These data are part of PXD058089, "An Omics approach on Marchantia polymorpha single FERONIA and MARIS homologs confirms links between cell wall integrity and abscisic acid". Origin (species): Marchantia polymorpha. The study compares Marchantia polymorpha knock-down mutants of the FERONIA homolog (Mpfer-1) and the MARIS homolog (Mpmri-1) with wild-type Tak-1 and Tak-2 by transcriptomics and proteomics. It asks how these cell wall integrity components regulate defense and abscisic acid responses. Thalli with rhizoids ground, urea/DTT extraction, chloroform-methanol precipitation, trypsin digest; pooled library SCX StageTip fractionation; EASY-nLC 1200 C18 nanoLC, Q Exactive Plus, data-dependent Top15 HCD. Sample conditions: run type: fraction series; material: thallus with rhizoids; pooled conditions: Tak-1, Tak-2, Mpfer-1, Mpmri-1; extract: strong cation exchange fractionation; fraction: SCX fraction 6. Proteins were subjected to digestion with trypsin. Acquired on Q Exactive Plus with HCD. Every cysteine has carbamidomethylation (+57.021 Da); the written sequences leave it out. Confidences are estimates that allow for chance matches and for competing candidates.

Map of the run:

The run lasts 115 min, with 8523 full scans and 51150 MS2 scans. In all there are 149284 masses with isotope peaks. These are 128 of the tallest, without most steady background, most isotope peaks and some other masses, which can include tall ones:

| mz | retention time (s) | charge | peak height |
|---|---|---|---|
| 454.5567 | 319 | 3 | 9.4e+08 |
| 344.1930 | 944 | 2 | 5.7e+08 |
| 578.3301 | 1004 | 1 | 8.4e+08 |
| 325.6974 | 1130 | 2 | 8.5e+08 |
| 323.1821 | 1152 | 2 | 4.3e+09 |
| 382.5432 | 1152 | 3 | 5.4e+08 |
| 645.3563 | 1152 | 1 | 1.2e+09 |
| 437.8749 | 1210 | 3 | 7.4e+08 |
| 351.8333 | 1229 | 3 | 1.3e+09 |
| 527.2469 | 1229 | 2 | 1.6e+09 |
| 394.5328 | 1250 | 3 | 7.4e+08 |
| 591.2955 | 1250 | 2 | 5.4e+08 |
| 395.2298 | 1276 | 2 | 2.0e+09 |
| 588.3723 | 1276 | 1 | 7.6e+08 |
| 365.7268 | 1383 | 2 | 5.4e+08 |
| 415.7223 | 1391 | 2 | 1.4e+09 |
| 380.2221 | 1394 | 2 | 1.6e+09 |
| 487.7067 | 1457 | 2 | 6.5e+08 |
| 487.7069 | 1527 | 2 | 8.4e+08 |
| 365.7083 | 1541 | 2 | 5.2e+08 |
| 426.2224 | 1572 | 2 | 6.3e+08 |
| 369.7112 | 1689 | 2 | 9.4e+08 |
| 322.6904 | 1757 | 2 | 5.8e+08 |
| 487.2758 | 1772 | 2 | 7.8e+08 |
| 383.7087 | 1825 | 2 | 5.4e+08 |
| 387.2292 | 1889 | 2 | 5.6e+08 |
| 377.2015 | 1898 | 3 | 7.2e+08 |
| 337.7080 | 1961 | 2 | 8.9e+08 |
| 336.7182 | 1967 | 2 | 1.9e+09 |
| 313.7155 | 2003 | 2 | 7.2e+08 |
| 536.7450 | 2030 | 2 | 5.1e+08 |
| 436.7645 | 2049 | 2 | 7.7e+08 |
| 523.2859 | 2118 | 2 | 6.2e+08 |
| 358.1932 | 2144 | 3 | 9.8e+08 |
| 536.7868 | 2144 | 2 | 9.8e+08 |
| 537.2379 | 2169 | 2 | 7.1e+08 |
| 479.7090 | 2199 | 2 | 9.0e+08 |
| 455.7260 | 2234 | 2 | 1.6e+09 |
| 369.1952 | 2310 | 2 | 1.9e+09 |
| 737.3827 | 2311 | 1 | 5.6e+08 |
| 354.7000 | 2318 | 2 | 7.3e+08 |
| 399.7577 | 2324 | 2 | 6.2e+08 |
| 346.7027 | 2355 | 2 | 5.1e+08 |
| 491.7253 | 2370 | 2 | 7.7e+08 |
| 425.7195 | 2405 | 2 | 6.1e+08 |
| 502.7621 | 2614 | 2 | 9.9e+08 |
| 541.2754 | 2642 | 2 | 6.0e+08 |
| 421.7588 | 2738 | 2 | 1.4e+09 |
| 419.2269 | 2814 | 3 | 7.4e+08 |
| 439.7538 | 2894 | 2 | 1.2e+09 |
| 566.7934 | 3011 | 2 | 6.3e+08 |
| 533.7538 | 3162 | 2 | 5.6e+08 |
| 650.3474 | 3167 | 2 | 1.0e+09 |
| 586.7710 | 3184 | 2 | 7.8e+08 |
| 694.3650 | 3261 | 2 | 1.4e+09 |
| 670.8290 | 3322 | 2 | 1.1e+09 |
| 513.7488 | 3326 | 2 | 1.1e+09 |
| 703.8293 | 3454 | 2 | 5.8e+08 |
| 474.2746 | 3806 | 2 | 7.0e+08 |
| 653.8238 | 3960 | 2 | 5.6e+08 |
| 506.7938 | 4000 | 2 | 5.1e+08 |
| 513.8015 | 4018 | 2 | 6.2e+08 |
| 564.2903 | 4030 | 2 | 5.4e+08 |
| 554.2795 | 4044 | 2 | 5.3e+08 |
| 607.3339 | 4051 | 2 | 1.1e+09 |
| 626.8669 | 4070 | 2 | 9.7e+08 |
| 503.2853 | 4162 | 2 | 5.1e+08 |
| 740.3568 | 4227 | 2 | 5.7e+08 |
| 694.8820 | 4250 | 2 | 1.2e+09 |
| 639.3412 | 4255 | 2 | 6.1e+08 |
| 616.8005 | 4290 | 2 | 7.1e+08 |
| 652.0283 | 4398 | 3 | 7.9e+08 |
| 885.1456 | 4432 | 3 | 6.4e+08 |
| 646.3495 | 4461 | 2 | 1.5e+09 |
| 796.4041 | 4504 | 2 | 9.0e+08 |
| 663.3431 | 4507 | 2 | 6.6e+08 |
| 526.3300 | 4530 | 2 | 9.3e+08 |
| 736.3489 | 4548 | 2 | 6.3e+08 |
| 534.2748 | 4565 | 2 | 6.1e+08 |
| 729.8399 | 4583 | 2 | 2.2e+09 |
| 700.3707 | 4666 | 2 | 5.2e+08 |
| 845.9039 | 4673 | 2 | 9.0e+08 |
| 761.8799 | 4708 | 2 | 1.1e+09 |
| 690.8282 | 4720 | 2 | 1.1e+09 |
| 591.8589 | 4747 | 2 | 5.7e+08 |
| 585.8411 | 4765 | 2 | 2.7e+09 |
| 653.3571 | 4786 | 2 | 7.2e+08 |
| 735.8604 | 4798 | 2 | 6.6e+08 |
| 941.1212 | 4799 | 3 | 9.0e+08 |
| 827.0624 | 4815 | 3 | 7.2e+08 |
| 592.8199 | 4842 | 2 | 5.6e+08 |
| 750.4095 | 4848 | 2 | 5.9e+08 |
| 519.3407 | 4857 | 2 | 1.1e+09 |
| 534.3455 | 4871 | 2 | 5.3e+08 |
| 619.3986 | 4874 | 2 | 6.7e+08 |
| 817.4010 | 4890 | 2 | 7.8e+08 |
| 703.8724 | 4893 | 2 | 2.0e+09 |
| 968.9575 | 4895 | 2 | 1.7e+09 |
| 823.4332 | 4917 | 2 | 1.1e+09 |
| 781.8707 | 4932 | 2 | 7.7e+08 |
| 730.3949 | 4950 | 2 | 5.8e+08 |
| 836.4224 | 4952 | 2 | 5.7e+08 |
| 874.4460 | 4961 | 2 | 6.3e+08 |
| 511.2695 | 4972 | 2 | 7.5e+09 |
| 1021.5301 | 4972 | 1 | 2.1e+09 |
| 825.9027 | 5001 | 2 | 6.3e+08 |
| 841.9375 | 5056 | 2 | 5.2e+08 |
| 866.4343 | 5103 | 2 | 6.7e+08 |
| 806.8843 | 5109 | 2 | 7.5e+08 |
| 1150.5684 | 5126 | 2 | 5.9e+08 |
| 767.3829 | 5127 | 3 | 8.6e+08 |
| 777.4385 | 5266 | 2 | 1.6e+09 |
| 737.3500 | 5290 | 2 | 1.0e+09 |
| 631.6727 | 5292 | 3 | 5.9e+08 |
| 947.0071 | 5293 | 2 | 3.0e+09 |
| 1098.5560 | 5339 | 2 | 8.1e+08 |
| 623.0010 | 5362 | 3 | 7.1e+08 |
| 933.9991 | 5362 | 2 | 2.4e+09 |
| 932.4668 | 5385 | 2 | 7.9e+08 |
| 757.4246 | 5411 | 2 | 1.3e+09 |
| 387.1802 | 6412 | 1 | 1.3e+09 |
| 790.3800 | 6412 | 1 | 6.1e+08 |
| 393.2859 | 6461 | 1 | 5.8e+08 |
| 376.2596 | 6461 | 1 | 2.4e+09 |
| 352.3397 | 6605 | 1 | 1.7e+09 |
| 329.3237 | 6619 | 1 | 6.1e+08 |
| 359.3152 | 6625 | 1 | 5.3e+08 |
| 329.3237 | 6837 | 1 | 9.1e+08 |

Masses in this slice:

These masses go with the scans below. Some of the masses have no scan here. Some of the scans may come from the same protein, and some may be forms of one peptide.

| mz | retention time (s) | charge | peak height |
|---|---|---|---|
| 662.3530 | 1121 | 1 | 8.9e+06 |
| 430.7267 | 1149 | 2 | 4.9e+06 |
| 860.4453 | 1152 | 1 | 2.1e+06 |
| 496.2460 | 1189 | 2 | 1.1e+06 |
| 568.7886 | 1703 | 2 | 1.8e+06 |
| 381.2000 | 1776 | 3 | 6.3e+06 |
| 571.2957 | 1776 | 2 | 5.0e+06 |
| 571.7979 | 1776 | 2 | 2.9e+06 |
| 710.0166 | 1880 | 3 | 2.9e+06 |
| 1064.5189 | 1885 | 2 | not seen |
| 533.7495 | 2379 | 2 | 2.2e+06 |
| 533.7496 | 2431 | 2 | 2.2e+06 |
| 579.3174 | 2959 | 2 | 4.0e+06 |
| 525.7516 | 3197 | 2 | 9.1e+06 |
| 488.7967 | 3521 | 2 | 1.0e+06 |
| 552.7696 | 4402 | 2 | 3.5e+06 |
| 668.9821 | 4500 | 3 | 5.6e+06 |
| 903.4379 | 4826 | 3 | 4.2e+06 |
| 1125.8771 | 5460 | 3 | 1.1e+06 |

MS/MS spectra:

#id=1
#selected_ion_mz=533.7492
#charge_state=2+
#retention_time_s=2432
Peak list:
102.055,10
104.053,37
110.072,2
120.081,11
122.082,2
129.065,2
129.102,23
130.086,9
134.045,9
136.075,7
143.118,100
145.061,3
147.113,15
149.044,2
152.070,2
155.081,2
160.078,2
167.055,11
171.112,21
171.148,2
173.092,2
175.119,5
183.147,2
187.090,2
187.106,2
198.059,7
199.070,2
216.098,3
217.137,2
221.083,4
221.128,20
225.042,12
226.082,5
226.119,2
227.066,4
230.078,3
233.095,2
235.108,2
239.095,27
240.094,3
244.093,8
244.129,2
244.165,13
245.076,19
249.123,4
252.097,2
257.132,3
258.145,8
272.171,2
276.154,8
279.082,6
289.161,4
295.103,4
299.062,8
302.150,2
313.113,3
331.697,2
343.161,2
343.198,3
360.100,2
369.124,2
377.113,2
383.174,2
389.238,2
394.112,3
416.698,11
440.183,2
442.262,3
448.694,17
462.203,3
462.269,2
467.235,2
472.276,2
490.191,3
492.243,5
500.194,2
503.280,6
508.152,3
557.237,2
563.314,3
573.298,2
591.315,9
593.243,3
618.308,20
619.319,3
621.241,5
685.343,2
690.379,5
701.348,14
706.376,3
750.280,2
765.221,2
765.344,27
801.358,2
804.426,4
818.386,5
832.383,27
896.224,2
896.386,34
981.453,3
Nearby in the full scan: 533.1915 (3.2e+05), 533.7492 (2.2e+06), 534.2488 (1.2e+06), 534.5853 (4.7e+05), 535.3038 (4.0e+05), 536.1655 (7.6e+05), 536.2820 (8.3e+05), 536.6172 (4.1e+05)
Candidate sequences:
#1 GIMM[Oxidation]DNIEK (0.99)
Matched peaks: 143.118 -> a2 | 104.053 -> imm. M | 896.386 -> y7 | 765.344 -> y6 | 832.383 -> y7-CH4SO | 129.102 -> y1-H2O | 171.112 -> b2 | 618.308 -> y5 | 448.694 -> y7^2 | 147.113 -> y1 | 701.348 -> y6-CH4SO | 416.698 -> y7-CH4SO^2 | 102.055 -> imm. E | 130.086 -> y1-NH3 | 276.154 -> y2 | 258.145 -> y2-H2O | 503.280 -> y4 | 279.082 -> internal-MM[Oxidation] | 394.112 -> internal-MM[Oxidation]D | 230.078 -> internal-DN | 508.152 -> internal-MM[Oxidation]DN | 389.238 -> y3 | 302.150 -> b3 | 440.183 -> y7-NH3^2 | 377.113 -> internal-M[Oxidation]DN | 343.161 -> internal-DNI | 383.174 -> y6^2

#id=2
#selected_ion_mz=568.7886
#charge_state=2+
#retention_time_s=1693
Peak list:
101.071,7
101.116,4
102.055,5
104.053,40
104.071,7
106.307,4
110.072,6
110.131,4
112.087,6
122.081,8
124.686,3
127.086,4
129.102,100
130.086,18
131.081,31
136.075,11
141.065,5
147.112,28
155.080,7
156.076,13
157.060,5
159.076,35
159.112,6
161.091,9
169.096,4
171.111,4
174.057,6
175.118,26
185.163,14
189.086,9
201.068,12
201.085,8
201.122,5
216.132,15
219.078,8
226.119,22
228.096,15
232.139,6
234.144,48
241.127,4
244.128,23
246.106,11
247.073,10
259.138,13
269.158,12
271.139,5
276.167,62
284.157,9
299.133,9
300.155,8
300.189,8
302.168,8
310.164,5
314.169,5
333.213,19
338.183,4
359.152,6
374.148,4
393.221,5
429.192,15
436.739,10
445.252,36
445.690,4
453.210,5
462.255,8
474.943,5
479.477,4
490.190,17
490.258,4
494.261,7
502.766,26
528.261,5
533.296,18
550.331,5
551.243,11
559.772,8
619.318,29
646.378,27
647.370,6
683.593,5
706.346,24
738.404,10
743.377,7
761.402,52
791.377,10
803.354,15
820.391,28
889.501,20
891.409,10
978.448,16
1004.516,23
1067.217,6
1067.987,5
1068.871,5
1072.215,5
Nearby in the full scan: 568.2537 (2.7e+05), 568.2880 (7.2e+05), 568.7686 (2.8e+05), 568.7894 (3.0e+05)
Candidate sequences:
#1 MDKDLAEVSK at M+1 (0.99)
Matched peaks: 129.102 -> y1-H2O | 761.402 -> y7 | 234.144 -> y2 | 104.053 -> imm. M | 445.252 -> y8^2 | 147.112 -> y1 | 646.378 -> y6 | 502.766 -> y9^2 | 1004.516 -> y9 | 889.501 -> y8 | 333.213 -> y3 | 130.086 -> y1-NH3 | 533.296 -> y5 | 490.190 -> b4 | 216.132 -> y2-H2O | 803.354 -> b7 | 436.739 -> y8-NH3^2 | 247.073 -> b2 | 219.078 -> a2 | 462.255 -> y4 | 300.155 -> internal-DLA | 559.772 -> p-NH3^2 | 102.055 -> imm. E | 314.169 -> internal-LAE

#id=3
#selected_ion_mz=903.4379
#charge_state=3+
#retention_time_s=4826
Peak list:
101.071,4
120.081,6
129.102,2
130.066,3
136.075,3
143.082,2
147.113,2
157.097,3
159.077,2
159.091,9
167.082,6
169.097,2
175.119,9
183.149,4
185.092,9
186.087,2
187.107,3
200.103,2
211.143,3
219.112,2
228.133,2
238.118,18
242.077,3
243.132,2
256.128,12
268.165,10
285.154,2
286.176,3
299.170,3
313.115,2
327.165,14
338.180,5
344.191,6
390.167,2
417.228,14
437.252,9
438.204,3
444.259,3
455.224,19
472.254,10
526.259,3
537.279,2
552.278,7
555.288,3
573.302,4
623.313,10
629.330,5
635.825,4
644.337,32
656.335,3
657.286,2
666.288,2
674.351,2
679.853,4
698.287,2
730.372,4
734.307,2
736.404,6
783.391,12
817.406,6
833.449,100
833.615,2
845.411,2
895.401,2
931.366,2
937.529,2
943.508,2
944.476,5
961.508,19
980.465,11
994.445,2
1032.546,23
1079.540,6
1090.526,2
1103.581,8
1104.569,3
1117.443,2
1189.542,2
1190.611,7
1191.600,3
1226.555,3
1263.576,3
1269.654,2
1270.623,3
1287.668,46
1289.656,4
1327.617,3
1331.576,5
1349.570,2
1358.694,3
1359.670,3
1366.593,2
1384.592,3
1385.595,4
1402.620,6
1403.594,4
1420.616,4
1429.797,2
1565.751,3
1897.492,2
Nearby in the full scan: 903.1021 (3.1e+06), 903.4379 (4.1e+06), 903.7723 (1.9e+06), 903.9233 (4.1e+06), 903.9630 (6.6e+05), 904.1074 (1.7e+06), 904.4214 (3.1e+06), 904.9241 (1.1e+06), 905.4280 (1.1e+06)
Candidate sequences:
#1 VSVWTTGNSSADGSAPSAAQPIADVYR at M+1 (0.99)
Matched peaks: 833.449 -> y7 | 1287.668 -> y12 | 644.337 -> y12^2 | 1032.546 -> y9 | 961.508 -> y8 | 455.224 -> internal-PSAAQ | 238.118 -> internal-SAP-H2O | 327.165 -> internal-APSA | 417.228 -> y7^2 | 256.128 -> internal-SAP | 980.465 -> y20-NH3^2 | 472.254 -> b4 | 623.313 -> y5 | 268.165 -> b3-H2O | 159.091 -> imm. W | 437.252 -> y3 | 175.119 -> y1 | 185.092 -> internal-PS | 1103.581 -> y10 | 1190.611 -> y11 | 552.278 -> y4 | 167.082 -> internal-PS-H2O | 1402.620 -> b15-H2O | 736.404 -> y6 | 338.180 -> y2 | 1331.576 -> b14-H2O | 944.476 -> y8-NH3 | 1403.594 -> b15-NH3 | 573.302 -> b5 | 679.853 -> y13^2 | 183.149 -> internal-PI-CO | 101.071 -> imm. Q | 1420.616 -> b15 | 635.825 -> y12-NH3^2 | 157.097 -> internal-PS-CO | 444.259 -> a4 | 656.335 -> b6-H2O | 286.176 -> b3 | 136.075 -> imm. Y | 555.288 -> b5-H2O | 187.107 -> b2 | 1358.694 -> y13 | 211.143 -> internal-PI | 200.103 -> internal-AQ | 845.411 -> b8 | 1090.526 -> b11 | 674.351 -> b6 | 169.097 -> b2-H2O | 159.077 -> internal-TG | 143.082 -> internal-AA | 943.508 -> y8-H2O | 1269.654 -> y12-H2O

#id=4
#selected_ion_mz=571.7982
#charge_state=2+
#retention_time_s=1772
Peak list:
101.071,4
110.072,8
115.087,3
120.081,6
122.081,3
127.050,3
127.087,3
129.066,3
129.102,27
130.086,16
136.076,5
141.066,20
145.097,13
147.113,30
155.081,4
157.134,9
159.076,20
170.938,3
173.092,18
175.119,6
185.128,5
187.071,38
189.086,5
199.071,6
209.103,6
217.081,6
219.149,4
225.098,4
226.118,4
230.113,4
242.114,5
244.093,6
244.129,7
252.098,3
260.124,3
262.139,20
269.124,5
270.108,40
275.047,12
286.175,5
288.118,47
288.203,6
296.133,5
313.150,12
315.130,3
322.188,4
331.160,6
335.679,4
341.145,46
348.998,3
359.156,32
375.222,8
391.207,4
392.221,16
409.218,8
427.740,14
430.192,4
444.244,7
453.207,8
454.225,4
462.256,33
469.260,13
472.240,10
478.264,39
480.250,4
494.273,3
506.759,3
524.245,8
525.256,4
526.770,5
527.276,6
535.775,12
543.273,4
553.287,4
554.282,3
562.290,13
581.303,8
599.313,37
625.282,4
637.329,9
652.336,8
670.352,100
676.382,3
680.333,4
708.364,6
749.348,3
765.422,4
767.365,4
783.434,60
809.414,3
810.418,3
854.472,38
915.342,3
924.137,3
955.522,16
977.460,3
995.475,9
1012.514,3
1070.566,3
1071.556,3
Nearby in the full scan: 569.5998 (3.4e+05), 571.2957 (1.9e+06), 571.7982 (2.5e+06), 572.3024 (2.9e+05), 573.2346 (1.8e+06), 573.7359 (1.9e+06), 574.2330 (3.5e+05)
Candidate sequences:
#1 ADTAIAHSLDK at M+1 (0.99)
Matched peaks: 670.352 -> y6 | 783.434 -> y7 | 288.118 -> b3 | 341.145 -> b4-H2O | 270.108 -> b3-H2O | 478.264 -> y9^2 | 854.472 -> y8 | 187.071 -> b2 | 599.313 -> y5 | 462.256 -> y4 | 359.156 -> b4 | 147.113 -> y1 | 129.102 -> y1-H2O | 262.139 -> y2 | 159.076 -> a2 | 173.092 -> internal-TA | 392.221 -> y7^2 | 955.522 -> y9 | 130.086 -> y1-NH3 | 427.740 -> y8^2 | 562.290 -> p-H2O^2 | 469.260 -> y9-H2O^2 | 145.097 -> internal-TA-CO | 535.775 -> y10^2 | 472.240 -> b5 | 995.475 -> b10 | 157.134 -> internal-AI-CO | 110.072 -> imm. H | 409.218 -> internal-IAHS | 581.303 -> y5-H2O | 453.207 -> internal-HSLD | 652.336 -> y6-H2O | 375.222 -> y3 | 244.129 -> y2-H2O | 444.244 -> y4-H2O | 527.276 -> y10-H2O^2+i | 209.103 -> internal-AH | 331.160 -> a4 | 199.071 -> internal-DT-H2O | 217.081 -> internal-DT | 286.175 -> internal-TAI | 526.770 -> y10-H2O^2 | 296.133 -> internal-AHS | 189.086 -> internal-DT-CO | 185.128 -> internal-AI | 680.333 -> b7 | 767.365 -> b8 | 155.081 -> internal-TA-H2O | 335.679 -> y6^2 | 765.422 -> y7-H2O | 543.273 -> b6 | 225.098 -> internal-HS | 454.225 -> b5-H2O | 322.188 -> internal-IAH | 260.124 -> a3 | 977.460 -> b10-H2O

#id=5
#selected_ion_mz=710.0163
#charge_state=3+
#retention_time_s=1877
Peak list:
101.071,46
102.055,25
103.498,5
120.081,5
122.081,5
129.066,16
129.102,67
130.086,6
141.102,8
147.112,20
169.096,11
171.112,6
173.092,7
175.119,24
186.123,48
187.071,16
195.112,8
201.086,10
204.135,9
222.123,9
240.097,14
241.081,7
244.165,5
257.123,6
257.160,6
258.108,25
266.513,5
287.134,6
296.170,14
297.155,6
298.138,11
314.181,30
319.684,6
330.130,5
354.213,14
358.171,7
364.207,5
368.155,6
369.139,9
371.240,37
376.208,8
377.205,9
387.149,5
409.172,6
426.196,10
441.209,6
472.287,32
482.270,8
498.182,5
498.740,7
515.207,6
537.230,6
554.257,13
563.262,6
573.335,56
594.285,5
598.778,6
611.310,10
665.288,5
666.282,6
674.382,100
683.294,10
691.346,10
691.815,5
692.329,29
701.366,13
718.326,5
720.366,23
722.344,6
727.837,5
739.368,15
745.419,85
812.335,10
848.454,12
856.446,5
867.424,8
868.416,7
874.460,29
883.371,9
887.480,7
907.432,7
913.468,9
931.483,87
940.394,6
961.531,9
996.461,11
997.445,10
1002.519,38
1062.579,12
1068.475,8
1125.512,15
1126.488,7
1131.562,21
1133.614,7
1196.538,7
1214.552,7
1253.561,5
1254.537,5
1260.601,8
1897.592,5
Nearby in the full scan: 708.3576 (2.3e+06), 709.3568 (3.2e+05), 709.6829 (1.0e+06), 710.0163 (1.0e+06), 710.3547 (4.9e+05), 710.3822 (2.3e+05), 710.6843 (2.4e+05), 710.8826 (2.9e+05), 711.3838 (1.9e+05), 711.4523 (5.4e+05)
Candidate sequences:
#1 GKQPAEQQEEAGEATTTPVR at M+1 (0.99)
Matched peaks: 674.382 -> y6 | 931.483 -> y9 | 745.419 -> y7 | 573.335 -> y5 | 186.123 -> b2 | 101.071 -> imm. Q | 1002.519 -> y10 | 371.240 -> y3 | 472.287 -> y4 | 314.181 -> b3 | 874.460 -> y8 | 258.108 -> internal-EQ | 102.055 -> imm. E | 175.119 -> y1 | 1131.562 -> y11 | 129.066 -> internal-AG | 187.071 -> internal-GE | 1125.512 -> b10 | 739.368 -> b7 | 354.213 -> y3-NH3 | 240.097 -> internal-EQ-H2O | 296.170 -> b3-H2O | 554.257 -> b10-H2O^2 | 169.096 -> b2-NH3 | 298.138 -> internal-PAE | 996.461 -> b9 | 683.294 -> b13-NH3^2 | 426.196 -> internal-QPAE | 611.310 -> b6 | 201.086 -> internal-AE | 369.139 -> internal-QEE-H2O | 913.468 -> y9-H2O | 482.270 -> b5 | 867.424 -> b8 | 1260.601 -> y12 | 498.740 -> b9^2 | 1196.538 -> b11 | 173.092 -> internal-AT | 907.432 -> y17^2 | 722.344 -> b7-NH3 | 297.155 -> b3-NH3 | 598.778 -> b11^2 | 515.207 -> internal-EQQE | 257.123 -> internal-QQ | 563.262 -> b10^2 | 257.160 -> y2-NH3 | 1253.561 -> b12 | 691.815 -> b13^2 | 364.207 -> y7-H2O^2 | 856.446 -> y8-H2O | 594.285 -> b6-NH3 | 718.326 -> b14-H2O^2 | 387.149 -> internal-QEE | 330.130 -> internal-EEA

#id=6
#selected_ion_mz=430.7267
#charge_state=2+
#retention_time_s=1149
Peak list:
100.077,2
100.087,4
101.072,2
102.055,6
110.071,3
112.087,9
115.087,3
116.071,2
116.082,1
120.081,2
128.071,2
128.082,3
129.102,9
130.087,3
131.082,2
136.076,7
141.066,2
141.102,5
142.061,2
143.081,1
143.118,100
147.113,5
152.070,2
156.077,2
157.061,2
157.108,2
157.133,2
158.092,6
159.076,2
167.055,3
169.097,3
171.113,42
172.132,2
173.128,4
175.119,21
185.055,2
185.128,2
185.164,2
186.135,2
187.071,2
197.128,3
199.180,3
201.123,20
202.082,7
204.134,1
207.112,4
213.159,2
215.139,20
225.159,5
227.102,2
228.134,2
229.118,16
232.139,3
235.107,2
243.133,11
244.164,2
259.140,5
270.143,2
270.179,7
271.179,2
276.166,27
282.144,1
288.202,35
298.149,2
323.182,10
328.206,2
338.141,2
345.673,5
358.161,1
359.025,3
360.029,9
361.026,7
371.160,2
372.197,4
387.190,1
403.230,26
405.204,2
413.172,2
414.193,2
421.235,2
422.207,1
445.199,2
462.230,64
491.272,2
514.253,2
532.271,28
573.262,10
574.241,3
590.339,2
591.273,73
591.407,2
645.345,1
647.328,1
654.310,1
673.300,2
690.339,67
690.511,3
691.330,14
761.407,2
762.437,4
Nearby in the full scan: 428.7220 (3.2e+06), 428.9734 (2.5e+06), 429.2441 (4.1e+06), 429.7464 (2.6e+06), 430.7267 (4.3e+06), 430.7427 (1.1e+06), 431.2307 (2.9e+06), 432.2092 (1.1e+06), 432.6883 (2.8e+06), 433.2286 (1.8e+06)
Candidate sequences:
#1 GIVEGETR (0.99)
Matched peaks: 143.118 -> a2 | 591.273 -> y5 | 690.339 -> y6 | 462.230 -> y4 | 171.113 -> b2 | 276.166 -> y2 | 175.119 -> y1 | 201.123 -> internal-VE-CO | 229.118 -> internal-VE | 573.262 -> y5-H2O | 112.087 -> imm. R-NH3 | 270.179 -> b3 | 102.055 -> imm. E | 158.092 -> y1-NH3 | 345.673 -> y6^2 | 259.140 -> y2-NH3 | 574.241 -> y5-NH3 | 185.164 -> internal-IV-CO | 187.071 -> internal-EG | 159.076 -> internal-EG-CO | 157.108 -> y1-H2O | 213.159 -> internal-IV | 445.199 -> y4-NH3

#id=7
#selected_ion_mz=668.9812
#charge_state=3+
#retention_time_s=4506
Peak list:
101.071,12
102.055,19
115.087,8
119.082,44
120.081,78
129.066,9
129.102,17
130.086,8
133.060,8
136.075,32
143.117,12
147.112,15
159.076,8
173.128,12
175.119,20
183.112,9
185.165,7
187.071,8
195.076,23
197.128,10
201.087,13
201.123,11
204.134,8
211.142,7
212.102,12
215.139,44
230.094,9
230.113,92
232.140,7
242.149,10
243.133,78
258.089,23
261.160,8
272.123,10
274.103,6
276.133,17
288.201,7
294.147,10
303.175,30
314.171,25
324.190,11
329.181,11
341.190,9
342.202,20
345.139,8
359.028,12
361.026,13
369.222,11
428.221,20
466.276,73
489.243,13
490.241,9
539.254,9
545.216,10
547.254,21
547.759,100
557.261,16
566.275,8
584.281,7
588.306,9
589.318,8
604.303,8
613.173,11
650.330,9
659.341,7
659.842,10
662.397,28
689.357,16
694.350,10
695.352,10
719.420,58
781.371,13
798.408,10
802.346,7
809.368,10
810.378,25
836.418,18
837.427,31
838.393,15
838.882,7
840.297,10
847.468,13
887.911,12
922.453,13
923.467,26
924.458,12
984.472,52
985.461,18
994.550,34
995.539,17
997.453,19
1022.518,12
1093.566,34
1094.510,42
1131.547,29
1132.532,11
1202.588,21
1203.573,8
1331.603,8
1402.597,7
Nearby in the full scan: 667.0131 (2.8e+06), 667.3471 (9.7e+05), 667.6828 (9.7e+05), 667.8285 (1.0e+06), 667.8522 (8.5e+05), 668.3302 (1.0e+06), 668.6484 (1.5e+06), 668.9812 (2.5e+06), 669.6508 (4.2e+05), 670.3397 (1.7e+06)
Candidate sequences:
#1 TQVDSAAEAFGEQLESGHK at M+1 (0.99)
Matched peaks: 230.113 -> b2 | 120.081 -> imm. F | 984.472 -> y9 | 1131.547 -> y10 | 1202.588 -> y11 | 428.221 -> y4 | 102.055 -> imm. E | 276.133 -> internal-AFG | 129.102 -> y1-H2O | 557.261 -> y5 | 147.112 -> y1 | 838.393 -> y16^2 | 781.371 -> y7-NH3 | 212.102 -> b2-H2O | 887.911 -> y17^2 | 101.071 -> imm. Q | 329.181 -> b3 | 272.123 -> internal-AAE | 798.408 -> y7 | 539.254 -> y5-H2O | 341.190 -> y3 | 566.275 -> y10^2 | 345.139 -> internal-DSAA | 130.086 -> y1-NH3 | 1331.603 -> y12 | 802.346 -> b8 | 274.103 -> internal-DSA

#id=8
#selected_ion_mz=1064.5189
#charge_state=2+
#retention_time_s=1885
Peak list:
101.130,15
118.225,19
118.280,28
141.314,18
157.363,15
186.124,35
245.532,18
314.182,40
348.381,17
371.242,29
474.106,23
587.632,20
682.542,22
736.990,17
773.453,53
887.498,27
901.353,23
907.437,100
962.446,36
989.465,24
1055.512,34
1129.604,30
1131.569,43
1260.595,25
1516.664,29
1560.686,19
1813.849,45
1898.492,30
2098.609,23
Candidate sequences:
#1 GKQPAEQQEEAGEATTTPVR at M+1 (0.90)
Matched peaks: 907.437 -> y17^2 | 1813.849 -> y17 | 1131.569 -> y11 | 314.182 -> b3 | 962.446 -> y18-H2O^2 | 186.124 -> b2 | 1055.512 -> p-NH3^2 | 371.242 -> y3 | 1260.595 -> y12

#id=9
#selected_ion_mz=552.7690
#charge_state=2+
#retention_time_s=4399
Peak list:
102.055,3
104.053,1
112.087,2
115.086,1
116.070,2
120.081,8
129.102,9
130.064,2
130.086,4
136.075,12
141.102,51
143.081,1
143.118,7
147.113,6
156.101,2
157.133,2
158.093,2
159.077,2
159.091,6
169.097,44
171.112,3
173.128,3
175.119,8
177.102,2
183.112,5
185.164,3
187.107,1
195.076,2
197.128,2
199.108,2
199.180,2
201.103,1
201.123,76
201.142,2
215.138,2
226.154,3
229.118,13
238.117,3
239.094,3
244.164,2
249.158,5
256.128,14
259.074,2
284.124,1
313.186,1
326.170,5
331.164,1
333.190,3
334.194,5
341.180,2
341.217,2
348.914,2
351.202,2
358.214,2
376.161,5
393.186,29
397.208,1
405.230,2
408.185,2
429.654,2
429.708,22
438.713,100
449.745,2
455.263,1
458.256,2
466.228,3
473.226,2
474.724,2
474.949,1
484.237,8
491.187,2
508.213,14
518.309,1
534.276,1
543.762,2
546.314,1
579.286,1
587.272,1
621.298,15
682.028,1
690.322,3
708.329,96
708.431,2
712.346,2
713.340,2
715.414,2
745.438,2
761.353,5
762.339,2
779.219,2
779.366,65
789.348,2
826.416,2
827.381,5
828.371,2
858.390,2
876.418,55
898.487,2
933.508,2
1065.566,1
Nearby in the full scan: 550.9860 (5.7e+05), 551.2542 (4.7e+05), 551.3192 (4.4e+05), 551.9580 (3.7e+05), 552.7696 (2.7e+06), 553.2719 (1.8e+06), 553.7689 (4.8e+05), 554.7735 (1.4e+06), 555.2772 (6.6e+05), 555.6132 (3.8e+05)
Candidate sequences:
#1 EGPISLGSCGK (0.50)
#2 other (0.50)
Matched peaks: 708.329 -> y7 | 621.298 -> y6 | 508.213 -> y5 | 256.128 -> a3 | 129.102 -> y1-H2O | 484.237 -> b5 | 147.113 -> y1 | 130.086 -> y1-NH3 | 102.055 -> a1 | 466.228 -> b5-H2O | 690.322 -> y7-H2O | 491.187 -> y5-NH3 | 159.077 -> a2 | 543.762 -> p-H2O^2 | 187.107 -> y2-NH3 | 284.124 -> b3 | 397.208 -> b4

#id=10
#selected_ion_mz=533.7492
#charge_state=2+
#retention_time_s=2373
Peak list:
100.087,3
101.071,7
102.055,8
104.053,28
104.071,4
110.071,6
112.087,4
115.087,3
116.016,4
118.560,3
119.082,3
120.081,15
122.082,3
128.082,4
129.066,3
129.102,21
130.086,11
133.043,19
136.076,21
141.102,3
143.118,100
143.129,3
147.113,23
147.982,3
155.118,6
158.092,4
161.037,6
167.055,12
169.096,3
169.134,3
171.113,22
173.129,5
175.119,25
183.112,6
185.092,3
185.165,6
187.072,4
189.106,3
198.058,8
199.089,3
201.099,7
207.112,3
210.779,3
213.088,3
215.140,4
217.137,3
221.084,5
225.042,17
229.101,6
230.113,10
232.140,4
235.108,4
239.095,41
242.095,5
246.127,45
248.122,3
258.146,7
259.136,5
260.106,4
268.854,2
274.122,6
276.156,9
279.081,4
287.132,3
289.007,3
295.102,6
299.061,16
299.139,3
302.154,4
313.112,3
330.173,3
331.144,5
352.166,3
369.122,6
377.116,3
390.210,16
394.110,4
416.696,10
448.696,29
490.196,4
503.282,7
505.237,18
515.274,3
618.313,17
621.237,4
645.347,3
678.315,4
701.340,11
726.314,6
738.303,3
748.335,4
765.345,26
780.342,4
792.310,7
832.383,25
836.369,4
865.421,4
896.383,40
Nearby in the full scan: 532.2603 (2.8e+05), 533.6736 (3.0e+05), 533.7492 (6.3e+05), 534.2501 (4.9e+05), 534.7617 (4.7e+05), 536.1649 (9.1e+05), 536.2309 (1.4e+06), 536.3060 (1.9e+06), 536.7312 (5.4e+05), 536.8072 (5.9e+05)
The same precursor as scan 1. Shared peaks include scan 1's b3, y1, y2, y4, y5, y6, y7 and y7^2.
Candidate sequences:
#1 GIMM[Oxidation]DNIEK (0.99)
Matched peaks: 143.118 -> a2 | 896.383 -> y7 | 448.696 -> y7^2 | 104.053 -> imm. M | 765.345 -> y6 | 832.383 -> y7-CH4SO | 147.113 -> y1 | 171.113 -> b2 | 129.102 -> y1-H2O | 505.237 -> y8^2 | 618.313 -> y5 | 130.086 -> y1-NH3 | 416.696 -> y7-CH4SO^2 | 276.156 -> y2 | 102.055 -> imm. E | 258.146 -> y2-H2O | 503.282 -> y4 | 394.110 -> internal-MM[Oxidation]D | 302.154 -> b3 | 490.196 -> internal-M[Oxidation]DNI

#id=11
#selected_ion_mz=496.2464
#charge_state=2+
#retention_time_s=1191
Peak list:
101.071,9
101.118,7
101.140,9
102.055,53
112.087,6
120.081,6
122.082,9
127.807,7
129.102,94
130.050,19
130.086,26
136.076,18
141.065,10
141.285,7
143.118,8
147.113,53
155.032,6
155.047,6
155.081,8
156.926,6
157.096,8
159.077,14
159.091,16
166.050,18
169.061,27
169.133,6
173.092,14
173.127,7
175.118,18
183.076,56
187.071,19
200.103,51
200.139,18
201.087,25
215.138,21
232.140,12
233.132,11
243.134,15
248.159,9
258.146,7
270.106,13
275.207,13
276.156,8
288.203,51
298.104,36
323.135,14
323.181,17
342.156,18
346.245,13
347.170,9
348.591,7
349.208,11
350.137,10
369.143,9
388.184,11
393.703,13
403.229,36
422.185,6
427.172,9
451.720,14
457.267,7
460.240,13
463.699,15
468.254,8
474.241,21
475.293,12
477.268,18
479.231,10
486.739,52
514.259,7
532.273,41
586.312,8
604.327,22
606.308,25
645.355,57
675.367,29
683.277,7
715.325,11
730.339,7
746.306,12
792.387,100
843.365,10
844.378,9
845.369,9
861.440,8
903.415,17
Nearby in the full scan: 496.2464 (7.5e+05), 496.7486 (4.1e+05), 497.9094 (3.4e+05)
Candidate sequences:
#1 AQWEQTTK (0.99)
Matched peaks: 792.387 -> y6 | 129.102 -> y1-H2O | 183.076 -> b2-NH3 | 102.055 -> imm. E | 147.113 -> y1 | 200.103 -> b2 | 130.086 -> y1-NH3 | 606.308 -> y5 | 477.268 -> y4 | 903.415 -> y7-NH3 | 159.091 -> imm. W | 451.720 -> y7-H2O^2 | 460.240 -> y4-NH3 | 388.184 -> y6-NH3^2 | 349.208 -> y3 | 248.159 -> y2 | 101.071 -> imm. Q

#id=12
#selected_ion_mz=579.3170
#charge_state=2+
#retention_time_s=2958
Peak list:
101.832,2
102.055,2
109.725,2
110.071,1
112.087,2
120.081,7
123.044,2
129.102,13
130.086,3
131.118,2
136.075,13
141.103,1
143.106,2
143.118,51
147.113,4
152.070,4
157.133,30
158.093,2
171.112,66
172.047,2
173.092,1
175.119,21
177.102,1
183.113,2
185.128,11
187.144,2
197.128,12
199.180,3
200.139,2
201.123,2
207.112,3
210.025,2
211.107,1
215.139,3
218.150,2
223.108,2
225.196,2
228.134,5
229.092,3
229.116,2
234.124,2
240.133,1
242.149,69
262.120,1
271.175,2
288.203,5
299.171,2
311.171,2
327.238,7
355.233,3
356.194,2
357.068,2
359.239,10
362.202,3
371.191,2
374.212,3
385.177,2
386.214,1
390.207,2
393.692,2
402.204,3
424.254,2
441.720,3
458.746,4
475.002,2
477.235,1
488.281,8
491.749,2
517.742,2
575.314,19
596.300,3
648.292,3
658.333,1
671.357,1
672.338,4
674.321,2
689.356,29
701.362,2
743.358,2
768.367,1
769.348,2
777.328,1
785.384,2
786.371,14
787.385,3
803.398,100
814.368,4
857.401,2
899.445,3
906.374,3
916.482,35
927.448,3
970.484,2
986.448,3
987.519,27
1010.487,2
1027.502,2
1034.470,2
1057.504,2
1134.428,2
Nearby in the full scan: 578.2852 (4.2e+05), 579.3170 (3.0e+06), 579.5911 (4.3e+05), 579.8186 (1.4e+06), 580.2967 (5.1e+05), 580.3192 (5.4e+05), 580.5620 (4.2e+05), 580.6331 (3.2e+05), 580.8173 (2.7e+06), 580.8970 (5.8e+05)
Candidate sequences:
#1 GLAINNSEAIR (0.99)
Matched peaks: 803.398 -> y7 | 242.149 -> b3 | 171.112 -> b2 | 143.118 -> a2 | 916.482 -> y8 | 157.133 -> internal-LA-CO | 689.356 -> y6 | 987.519 -> y9 | 175.119 -> y1 | 575.314 -> y5 | 786.371 -> y7-NH3 | 185.128 -> internal-LA | 359.239 -> y3 | 488.281 -> y4 | 327.238 -> a4 | 288.203 -> y2 | 228.134 -> internal-IN | 458.746 -> y8^2 | 229.092 -> internal-NN | 355.233 -> b4 | 402.204 -> y7^2 | 970.484 -> y9-NH3 | 299.171 -> internal-AIN | 785.384 -> y7-H2O | 102.055 -> imm. E | 200.139 -> internal-IN-CO | 112.087 -> imm. R-NH3 | 393.692 -> y7-NH3^2 | 158.093 -> y1-NH3 | 271.175 -> y2-NH3

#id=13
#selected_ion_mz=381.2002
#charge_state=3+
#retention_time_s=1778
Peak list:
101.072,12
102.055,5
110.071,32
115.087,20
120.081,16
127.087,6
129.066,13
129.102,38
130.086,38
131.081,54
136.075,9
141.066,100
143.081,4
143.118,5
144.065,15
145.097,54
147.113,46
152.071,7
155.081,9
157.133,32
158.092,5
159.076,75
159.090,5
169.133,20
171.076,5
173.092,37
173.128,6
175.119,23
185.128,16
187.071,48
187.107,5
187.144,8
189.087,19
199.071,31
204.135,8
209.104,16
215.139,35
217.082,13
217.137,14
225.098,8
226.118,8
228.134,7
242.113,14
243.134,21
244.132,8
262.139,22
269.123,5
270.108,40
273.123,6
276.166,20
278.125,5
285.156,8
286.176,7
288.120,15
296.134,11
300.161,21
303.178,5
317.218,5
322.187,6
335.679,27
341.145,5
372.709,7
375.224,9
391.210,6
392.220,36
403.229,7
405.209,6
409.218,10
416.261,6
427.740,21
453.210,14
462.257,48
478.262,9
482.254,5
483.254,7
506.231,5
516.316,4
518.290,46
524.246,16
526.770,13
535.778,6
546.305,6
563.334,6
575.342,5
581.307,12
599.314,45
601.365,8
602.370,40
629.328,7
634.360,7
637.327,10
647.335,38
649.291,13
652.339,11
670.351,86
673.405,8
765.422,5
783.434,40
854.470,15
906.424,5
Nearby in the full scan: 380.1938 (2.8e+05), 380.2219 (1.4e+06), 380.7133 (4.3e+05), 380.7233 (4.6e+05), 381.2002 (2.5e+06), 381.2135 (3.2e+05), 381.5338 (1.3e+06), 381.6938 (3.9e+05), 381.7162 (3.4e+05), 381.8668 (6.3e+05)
Candidate sequences:
#1 ADTAIAHSLDK (0.99)
Matched peaks: 670.351 -> y6 | 159.076 -> a2 | 145.097 -> internal-TA-CO | 462.257 -> y4 | 187.071 -> b2 | 147.113 -> y1 | 599.314 -> y5 | 783.434 -> y7 | 270.108 -> b3-H2O | 130.086 -> y1-NH3 | 129.102 -> y1-H2O | 173.092 -> internal-TA | 392.220 -> y7^2 | 157.133 -> internal-AI-CO | 110.071 -> imm. H | 199.071 -> internal-DT-H2O | 335.679 -> y6^2 | 262.139 -> y2 | 300.161 -> y5^2 | 427.740 -> y8^2 | 189.087 -> internal-DT-CO | 185.128 -> internal-AI | 209.104 -> internal-AH | 854.470 -> y8 | 288.120 -> b3 | 453.210 -> internal-HSLD | 217.082 -> internal-DT | 526.770 -> y10-H2O^2 | 581.307 -> y5-H2O | 296.134 -> internal-AHS | 652.339 -> y6-H2O | 409.218 -> internal-IAHS | 155.081 -> internal-TA-H2O | 375.224 -> y3 | 478.262 -> y9^2 | 225.098 -> internal-HS | 244.132 -> y2-H2O | 286.176 -> internal-TAI | 322.187 -> internal-IAH | 535.778 -> y10^2 | 765.422 -> y7-H2O | 278.125 -> internal-AHS-H2O | 341.145 -> b4-H2O

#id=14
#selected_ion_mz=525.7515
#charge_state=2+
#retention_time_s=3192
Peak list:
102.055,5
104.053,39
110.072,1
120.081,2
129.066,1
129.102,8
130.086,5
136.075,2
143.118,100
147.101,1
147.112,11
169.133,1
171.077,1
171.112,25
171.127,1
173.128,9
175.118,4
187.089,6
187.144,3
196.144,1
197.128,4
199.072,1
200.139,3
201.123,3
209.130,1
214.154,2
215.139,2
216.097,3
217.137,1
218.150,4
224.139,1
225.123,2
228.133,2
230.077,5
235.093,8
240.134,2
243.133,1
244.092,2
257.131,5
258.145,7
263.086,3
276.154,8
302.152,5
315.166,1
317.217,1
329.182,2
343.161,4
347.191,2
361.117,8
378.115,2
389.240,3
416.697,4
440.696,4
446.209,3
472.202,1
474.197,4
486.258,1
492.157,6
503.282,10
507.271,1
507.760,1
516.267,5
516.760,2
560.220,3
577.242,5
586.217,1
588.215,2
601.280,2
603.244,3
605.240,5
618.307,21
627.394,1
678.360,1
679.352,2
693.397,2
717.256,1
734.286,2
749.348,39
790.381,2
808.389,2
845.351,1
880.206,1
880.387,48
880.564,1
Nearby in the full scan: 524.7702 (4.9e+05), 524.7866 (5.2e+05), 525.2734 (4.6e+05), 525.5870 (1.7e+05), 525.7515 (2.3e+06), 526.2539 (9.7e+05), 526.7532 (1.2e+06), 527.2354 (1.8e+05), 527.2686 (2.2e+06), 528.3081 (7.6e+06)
Against scan 1, the neutral mass is about 16.00 Da lighter. Recurring here: scan 1's b2, b3, y1, y2, y3, y4 and y5. Moved by the same mass, divided by the ion's charge: that scan's y6 to 749.348, y7 to 880.387, y7^2 to 440.696.
Candidate sequences:
#1 GIMMDNIEK (0.99)
Matched peaks: 143.118 -> a2 | 880.387 -> y7 | 749.348 -> y6 | 104.053 -> imm. M | 171.112 -> b2 | 618.307 -> y5 | 147.112 -> y1 | 503.282 -> y4 | 235.093 -> internal-MM-CO | 129.102 -> y1-H2O | 276.154 -> y2 | 361.117 -> internal-MDN | 258.145 -> y2-H2O | 492.157 -> internal-MMDN | 130.086 -> y1-NH3 | 302.152 -> b3 | 102.055 -> imm. E | 230.077 -> internal-DN | 440.696 -> y7^2 | 343.161 -> internal-DNI | 474.197 -> internal-MDNI | 389.240 -> y3 | 263.086 -> internal-MM | 200.139 -> internal-NI-CO | 228.133 -> internal-NI | 215.139 -> internal-IE-CO | 378.115 -> internal-MMD | 601.280 -> y5-NH3 | 225.123 -> internal-IE-H2O | 243.133 -> internal-IE | 472.202 -> internal-DNIE | 486.258 -> y4-NH3

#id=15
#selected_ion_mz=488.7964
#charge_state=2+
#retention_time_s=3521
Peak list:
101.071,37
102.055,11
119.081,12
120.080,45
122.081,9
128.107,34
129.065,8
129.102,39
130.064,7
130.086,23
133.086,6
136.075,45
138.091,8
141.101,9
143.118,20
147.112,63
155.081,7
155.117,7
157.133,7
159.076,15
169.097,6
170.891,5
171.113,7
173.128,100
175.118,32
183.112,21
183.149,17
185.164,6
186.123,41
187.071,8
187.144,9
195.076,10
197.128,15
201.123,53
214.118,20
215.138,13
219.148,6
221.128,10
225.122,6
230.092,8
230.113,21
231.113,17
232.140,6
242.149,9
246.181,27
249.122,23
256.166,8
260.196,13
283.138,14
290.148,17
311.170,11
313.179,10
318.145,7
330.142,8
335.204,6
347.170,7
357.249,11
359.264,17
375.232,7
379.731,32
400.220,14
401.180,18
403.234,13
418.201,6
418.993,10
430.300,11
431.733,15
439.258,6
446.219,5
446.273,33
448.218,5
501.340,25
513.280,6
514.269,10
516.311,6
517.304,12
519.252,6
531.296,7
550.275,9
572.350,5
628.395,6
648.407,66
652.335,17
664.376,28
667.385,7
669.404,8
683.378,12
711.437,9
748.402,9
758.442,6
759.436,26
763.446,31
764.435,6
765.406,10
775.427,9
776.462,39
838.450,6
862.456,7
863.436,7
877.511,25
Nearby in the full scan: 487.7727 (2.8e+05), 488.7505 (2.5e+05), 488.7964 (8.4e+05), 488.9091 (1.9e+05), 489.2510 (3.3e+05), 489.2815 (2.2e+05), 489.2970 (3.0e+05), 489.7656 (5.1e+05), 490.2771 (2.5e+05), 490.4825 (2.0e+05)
Candidate sequences:
#1 VTQFAAIVK (0.99)
Matched peaks: 173.128 -> a2 | 648.407 -> y6 | 147.112 -> y1 | 201.123 -> b2 | 120.080 -> imm. F | 776.462 -> y7 | 129.102 -> y1-H2O | 101.071 -> imm. Q | 246.181 -> y2 | 759.436 -> y7-NH3 | 877.511 -> y8 | 501.340 -> y5 | 130.086 -> y1-NH3 | 183.112 -> b2-H2O | 290.148 -> internal-FAA | 359.264 -> y3 | 403.234 -> internal-FAAI | 430.300 -> y4 | 311.170 -> b3-H2O | 256.166 -> internal-AAI | 347.170 -> internal-QFA | 439.258 -> y8^2 | 448.218 -> internal-TQFA

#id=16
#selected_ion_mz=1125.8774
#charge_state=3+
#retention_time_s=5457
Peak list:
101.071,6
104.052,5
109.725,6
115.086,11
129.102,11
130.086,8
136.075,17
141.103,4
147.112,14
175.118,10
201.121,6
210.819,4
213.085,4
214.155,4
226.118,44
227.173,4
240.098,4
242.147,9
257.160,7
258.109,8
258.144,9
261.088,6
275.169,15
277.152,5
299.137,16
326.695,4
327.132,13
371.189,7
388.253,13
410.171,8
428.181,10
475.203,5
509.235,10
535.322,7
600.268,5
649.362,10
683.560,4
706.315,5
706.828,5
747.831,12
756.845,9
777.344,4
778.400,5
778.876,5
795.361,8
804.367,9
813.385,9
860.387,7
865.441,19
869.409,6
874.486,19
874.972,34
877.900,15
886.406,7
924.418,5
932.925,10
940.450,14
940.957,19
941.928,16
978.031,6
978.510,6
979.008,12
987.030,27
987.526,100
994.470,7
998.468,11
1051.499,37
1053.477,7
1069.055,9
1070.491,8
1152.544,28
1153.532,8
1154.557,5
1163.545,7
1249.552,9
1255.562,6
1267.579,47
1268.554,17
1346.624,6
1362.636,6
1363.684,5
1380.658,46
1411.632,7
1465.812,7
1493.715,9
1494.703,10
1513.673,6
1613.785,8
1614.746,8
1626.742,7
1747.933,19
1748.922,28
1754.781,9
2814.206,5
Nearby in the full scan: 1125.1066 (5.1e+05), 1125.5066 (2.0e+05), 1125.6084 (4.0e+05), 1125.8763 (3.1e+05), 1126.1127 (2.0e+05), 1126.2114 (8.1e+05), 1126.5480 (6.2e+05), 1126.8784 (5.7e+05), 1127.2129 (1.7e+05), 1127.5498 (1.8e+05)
Candidate sequences:
#1 YYTVTGQKPDEETLEQIIDTGESENFLQK (0.99)
Matched peaks: 1267.579 -> y11 | 1380.658 -> y12 | 1051.499 -> y9 | 1152.544 -> y10 | 865.441 -> y7 | 136.075 -> imm. Y | 941.928 -> b16^2 | 299.137 -> a2 | 275.169 -> y2 | 877.900 -> b15^2 | 147.112 -> y1 | 327.132 -> b2 | 388.253 -> y3 | 747.831 -> b13-H2O^2 | 129.102 -> y1-H2O | 998.468 -> b17^2 | 509.235 -> b4-H2O | 1494.703 -> b26^2 | 428.181 -> b3 | 649.362 -> y5 | 932.925 -> b16-H2O^2 | 813.385 -> b7 | 756.845 -> b13^2 | 258.144 -> y2-NH3 | 1249.552 -> y11-H2O | 242.147 -> internal-QI | 804.367 -> b14-H2O^2 | 1754.781 -> b15 | 1493.715 -> y13 | 1153.532 -> b10 | 795.361 -> b7-H2O | 410.171 -> b3-H2O | 130.086 -> y1-NH3 | 258.109 -> internal-EQ | 371.189 -> internal-LEQ | 535.322 -> y4 | 257.160 -> y2-H2O | 994.470 -> y8 | 1411.632 -> b12 | 1362.636 -> y12-H2O | 101.071 -> imm. Q | 201.121 -> internal-TV | 869.409 -> b15-NH3^2 | 706.315 -> b12^2 | 778.400 -> y6 | 1154.557 -> b20-NH3^2 | 214.155 -> internal-QI-CO | 240.098 -> internal-EQ-H2O | 213.085 -> internal-PD | 227.173 -> internal-II

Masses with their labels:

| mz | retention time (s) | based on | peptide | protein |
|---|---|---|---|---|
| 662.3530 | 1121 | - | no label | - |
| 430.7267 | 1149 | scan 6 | GIVEGETR | Flotillin-like (A0A176WQX3) |
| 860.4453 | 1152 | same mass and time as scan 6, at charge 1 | GIVEGETR | Flotillin-like (A0A176WQX3) |
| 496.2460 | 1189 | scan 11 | AQWEQTTK | Flotillin-like (A0A176WQX3) |
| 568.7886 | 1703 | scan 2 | MDKDLAEVSK at M+1 | t-SNARE coiled-coil homology domain-containing protein (A0AAF6BLX3) |
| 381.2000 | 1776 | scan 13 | ADTAIAHSLDK | Uncharacterized protein (A0AAF6BX29) |
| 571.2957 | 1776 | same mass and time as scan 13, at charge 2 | ADTAIAHSLDK | Uncharacterized protein (A0AAF6BX29) |
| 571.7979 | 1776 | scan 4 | ADTAIAHSLDK at M+1 | Uncharacterized protein (A0AAF6BX29) |
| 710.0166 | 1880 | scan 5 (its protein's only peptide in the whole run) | GKQPAEQQEEAGEATTTPVR at M+1 | C3HC-type domain-containing protein (A0AAF6B696) (rests on one peptide) |
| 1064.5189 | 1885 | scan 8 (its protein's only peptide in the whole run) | GKQPAEQQEEAGEATTTPVR at M+1 | C3HC-type domain-containing protein (A0AAF6B696) (rests on one peptide) |
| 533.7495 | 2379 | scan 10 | GIMM[Oxidation]DNIEK | Uncharacterized protein (A0AAF6BX29) |
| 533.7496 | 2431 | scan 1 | GIMM[Oxidation]DNIEK | Uncharacterized protein (A0AAF6BX29) |
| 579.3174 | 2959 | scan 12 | GLAINNSEAIR | Ubiquitin carboxyl-terminal hydrolase (A0A176VJV8) |
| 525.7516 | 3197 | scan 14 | GIMMDNIEK | Uncharacterized protein (A0AAF6BX29) |
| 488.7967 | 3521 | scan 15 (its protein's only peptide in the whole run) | VTQFAAIVK | RPL6 (rests on one peptide) |
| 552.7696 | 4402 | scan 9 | EGPISLGSCGK (uncertain) | Ubiquitin carboxyl-terminal hydrolase (A0A176VJV8), if the peptide is right |
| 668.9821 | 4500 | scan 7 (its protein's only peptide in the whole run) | TQVDSAAEAFGEQLESGHK at M+1 | C3HC-type domain-containing protein (A0AAF6B696) (rests on one peptide) |
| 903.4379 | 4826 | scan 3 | VSVWTTGNSSADGSAPSAAQPIADVYR at M+1 | Flotillin-like (A0A176WQX3) |
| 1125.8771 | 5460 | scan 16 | YYTVTGQKPDEETLEQIIDTGESENFLQK | t-SNARE coiled-coil homology domain-containing protein (A0AAF6BLX3) |

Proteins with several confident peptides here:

- Scans 1, 4, 10, 13 and 14: 2 peptides of Uncharacterized protein (Mp_7g07410, A0AAF6BX29). These scans cover residues 98-108 and 159-167 of its 236 residues.
- Scans 2 and 16: 2 peptides of t-SNARE coiled-coil homology domain-containing protein (Mp_6g00050, A0AAF6BLX3). These scans cover residues 86-95 and 167-195 of its 306 residues.
- Scans 3, 6 and 11: 3 peptides of Flotillin-like (AXG93_2189s1430, A0A176WQX3). These scans cover residues 100-107, 338-345 and 505-531 of its 572 residues.
- Scans 5, 7 and 8: 2 peptides of C3HC-type domain-containing protein (Mp_4g04310, A0AAF6B696). These scans cover residues 151-169 and 420-439 of its 992 residues.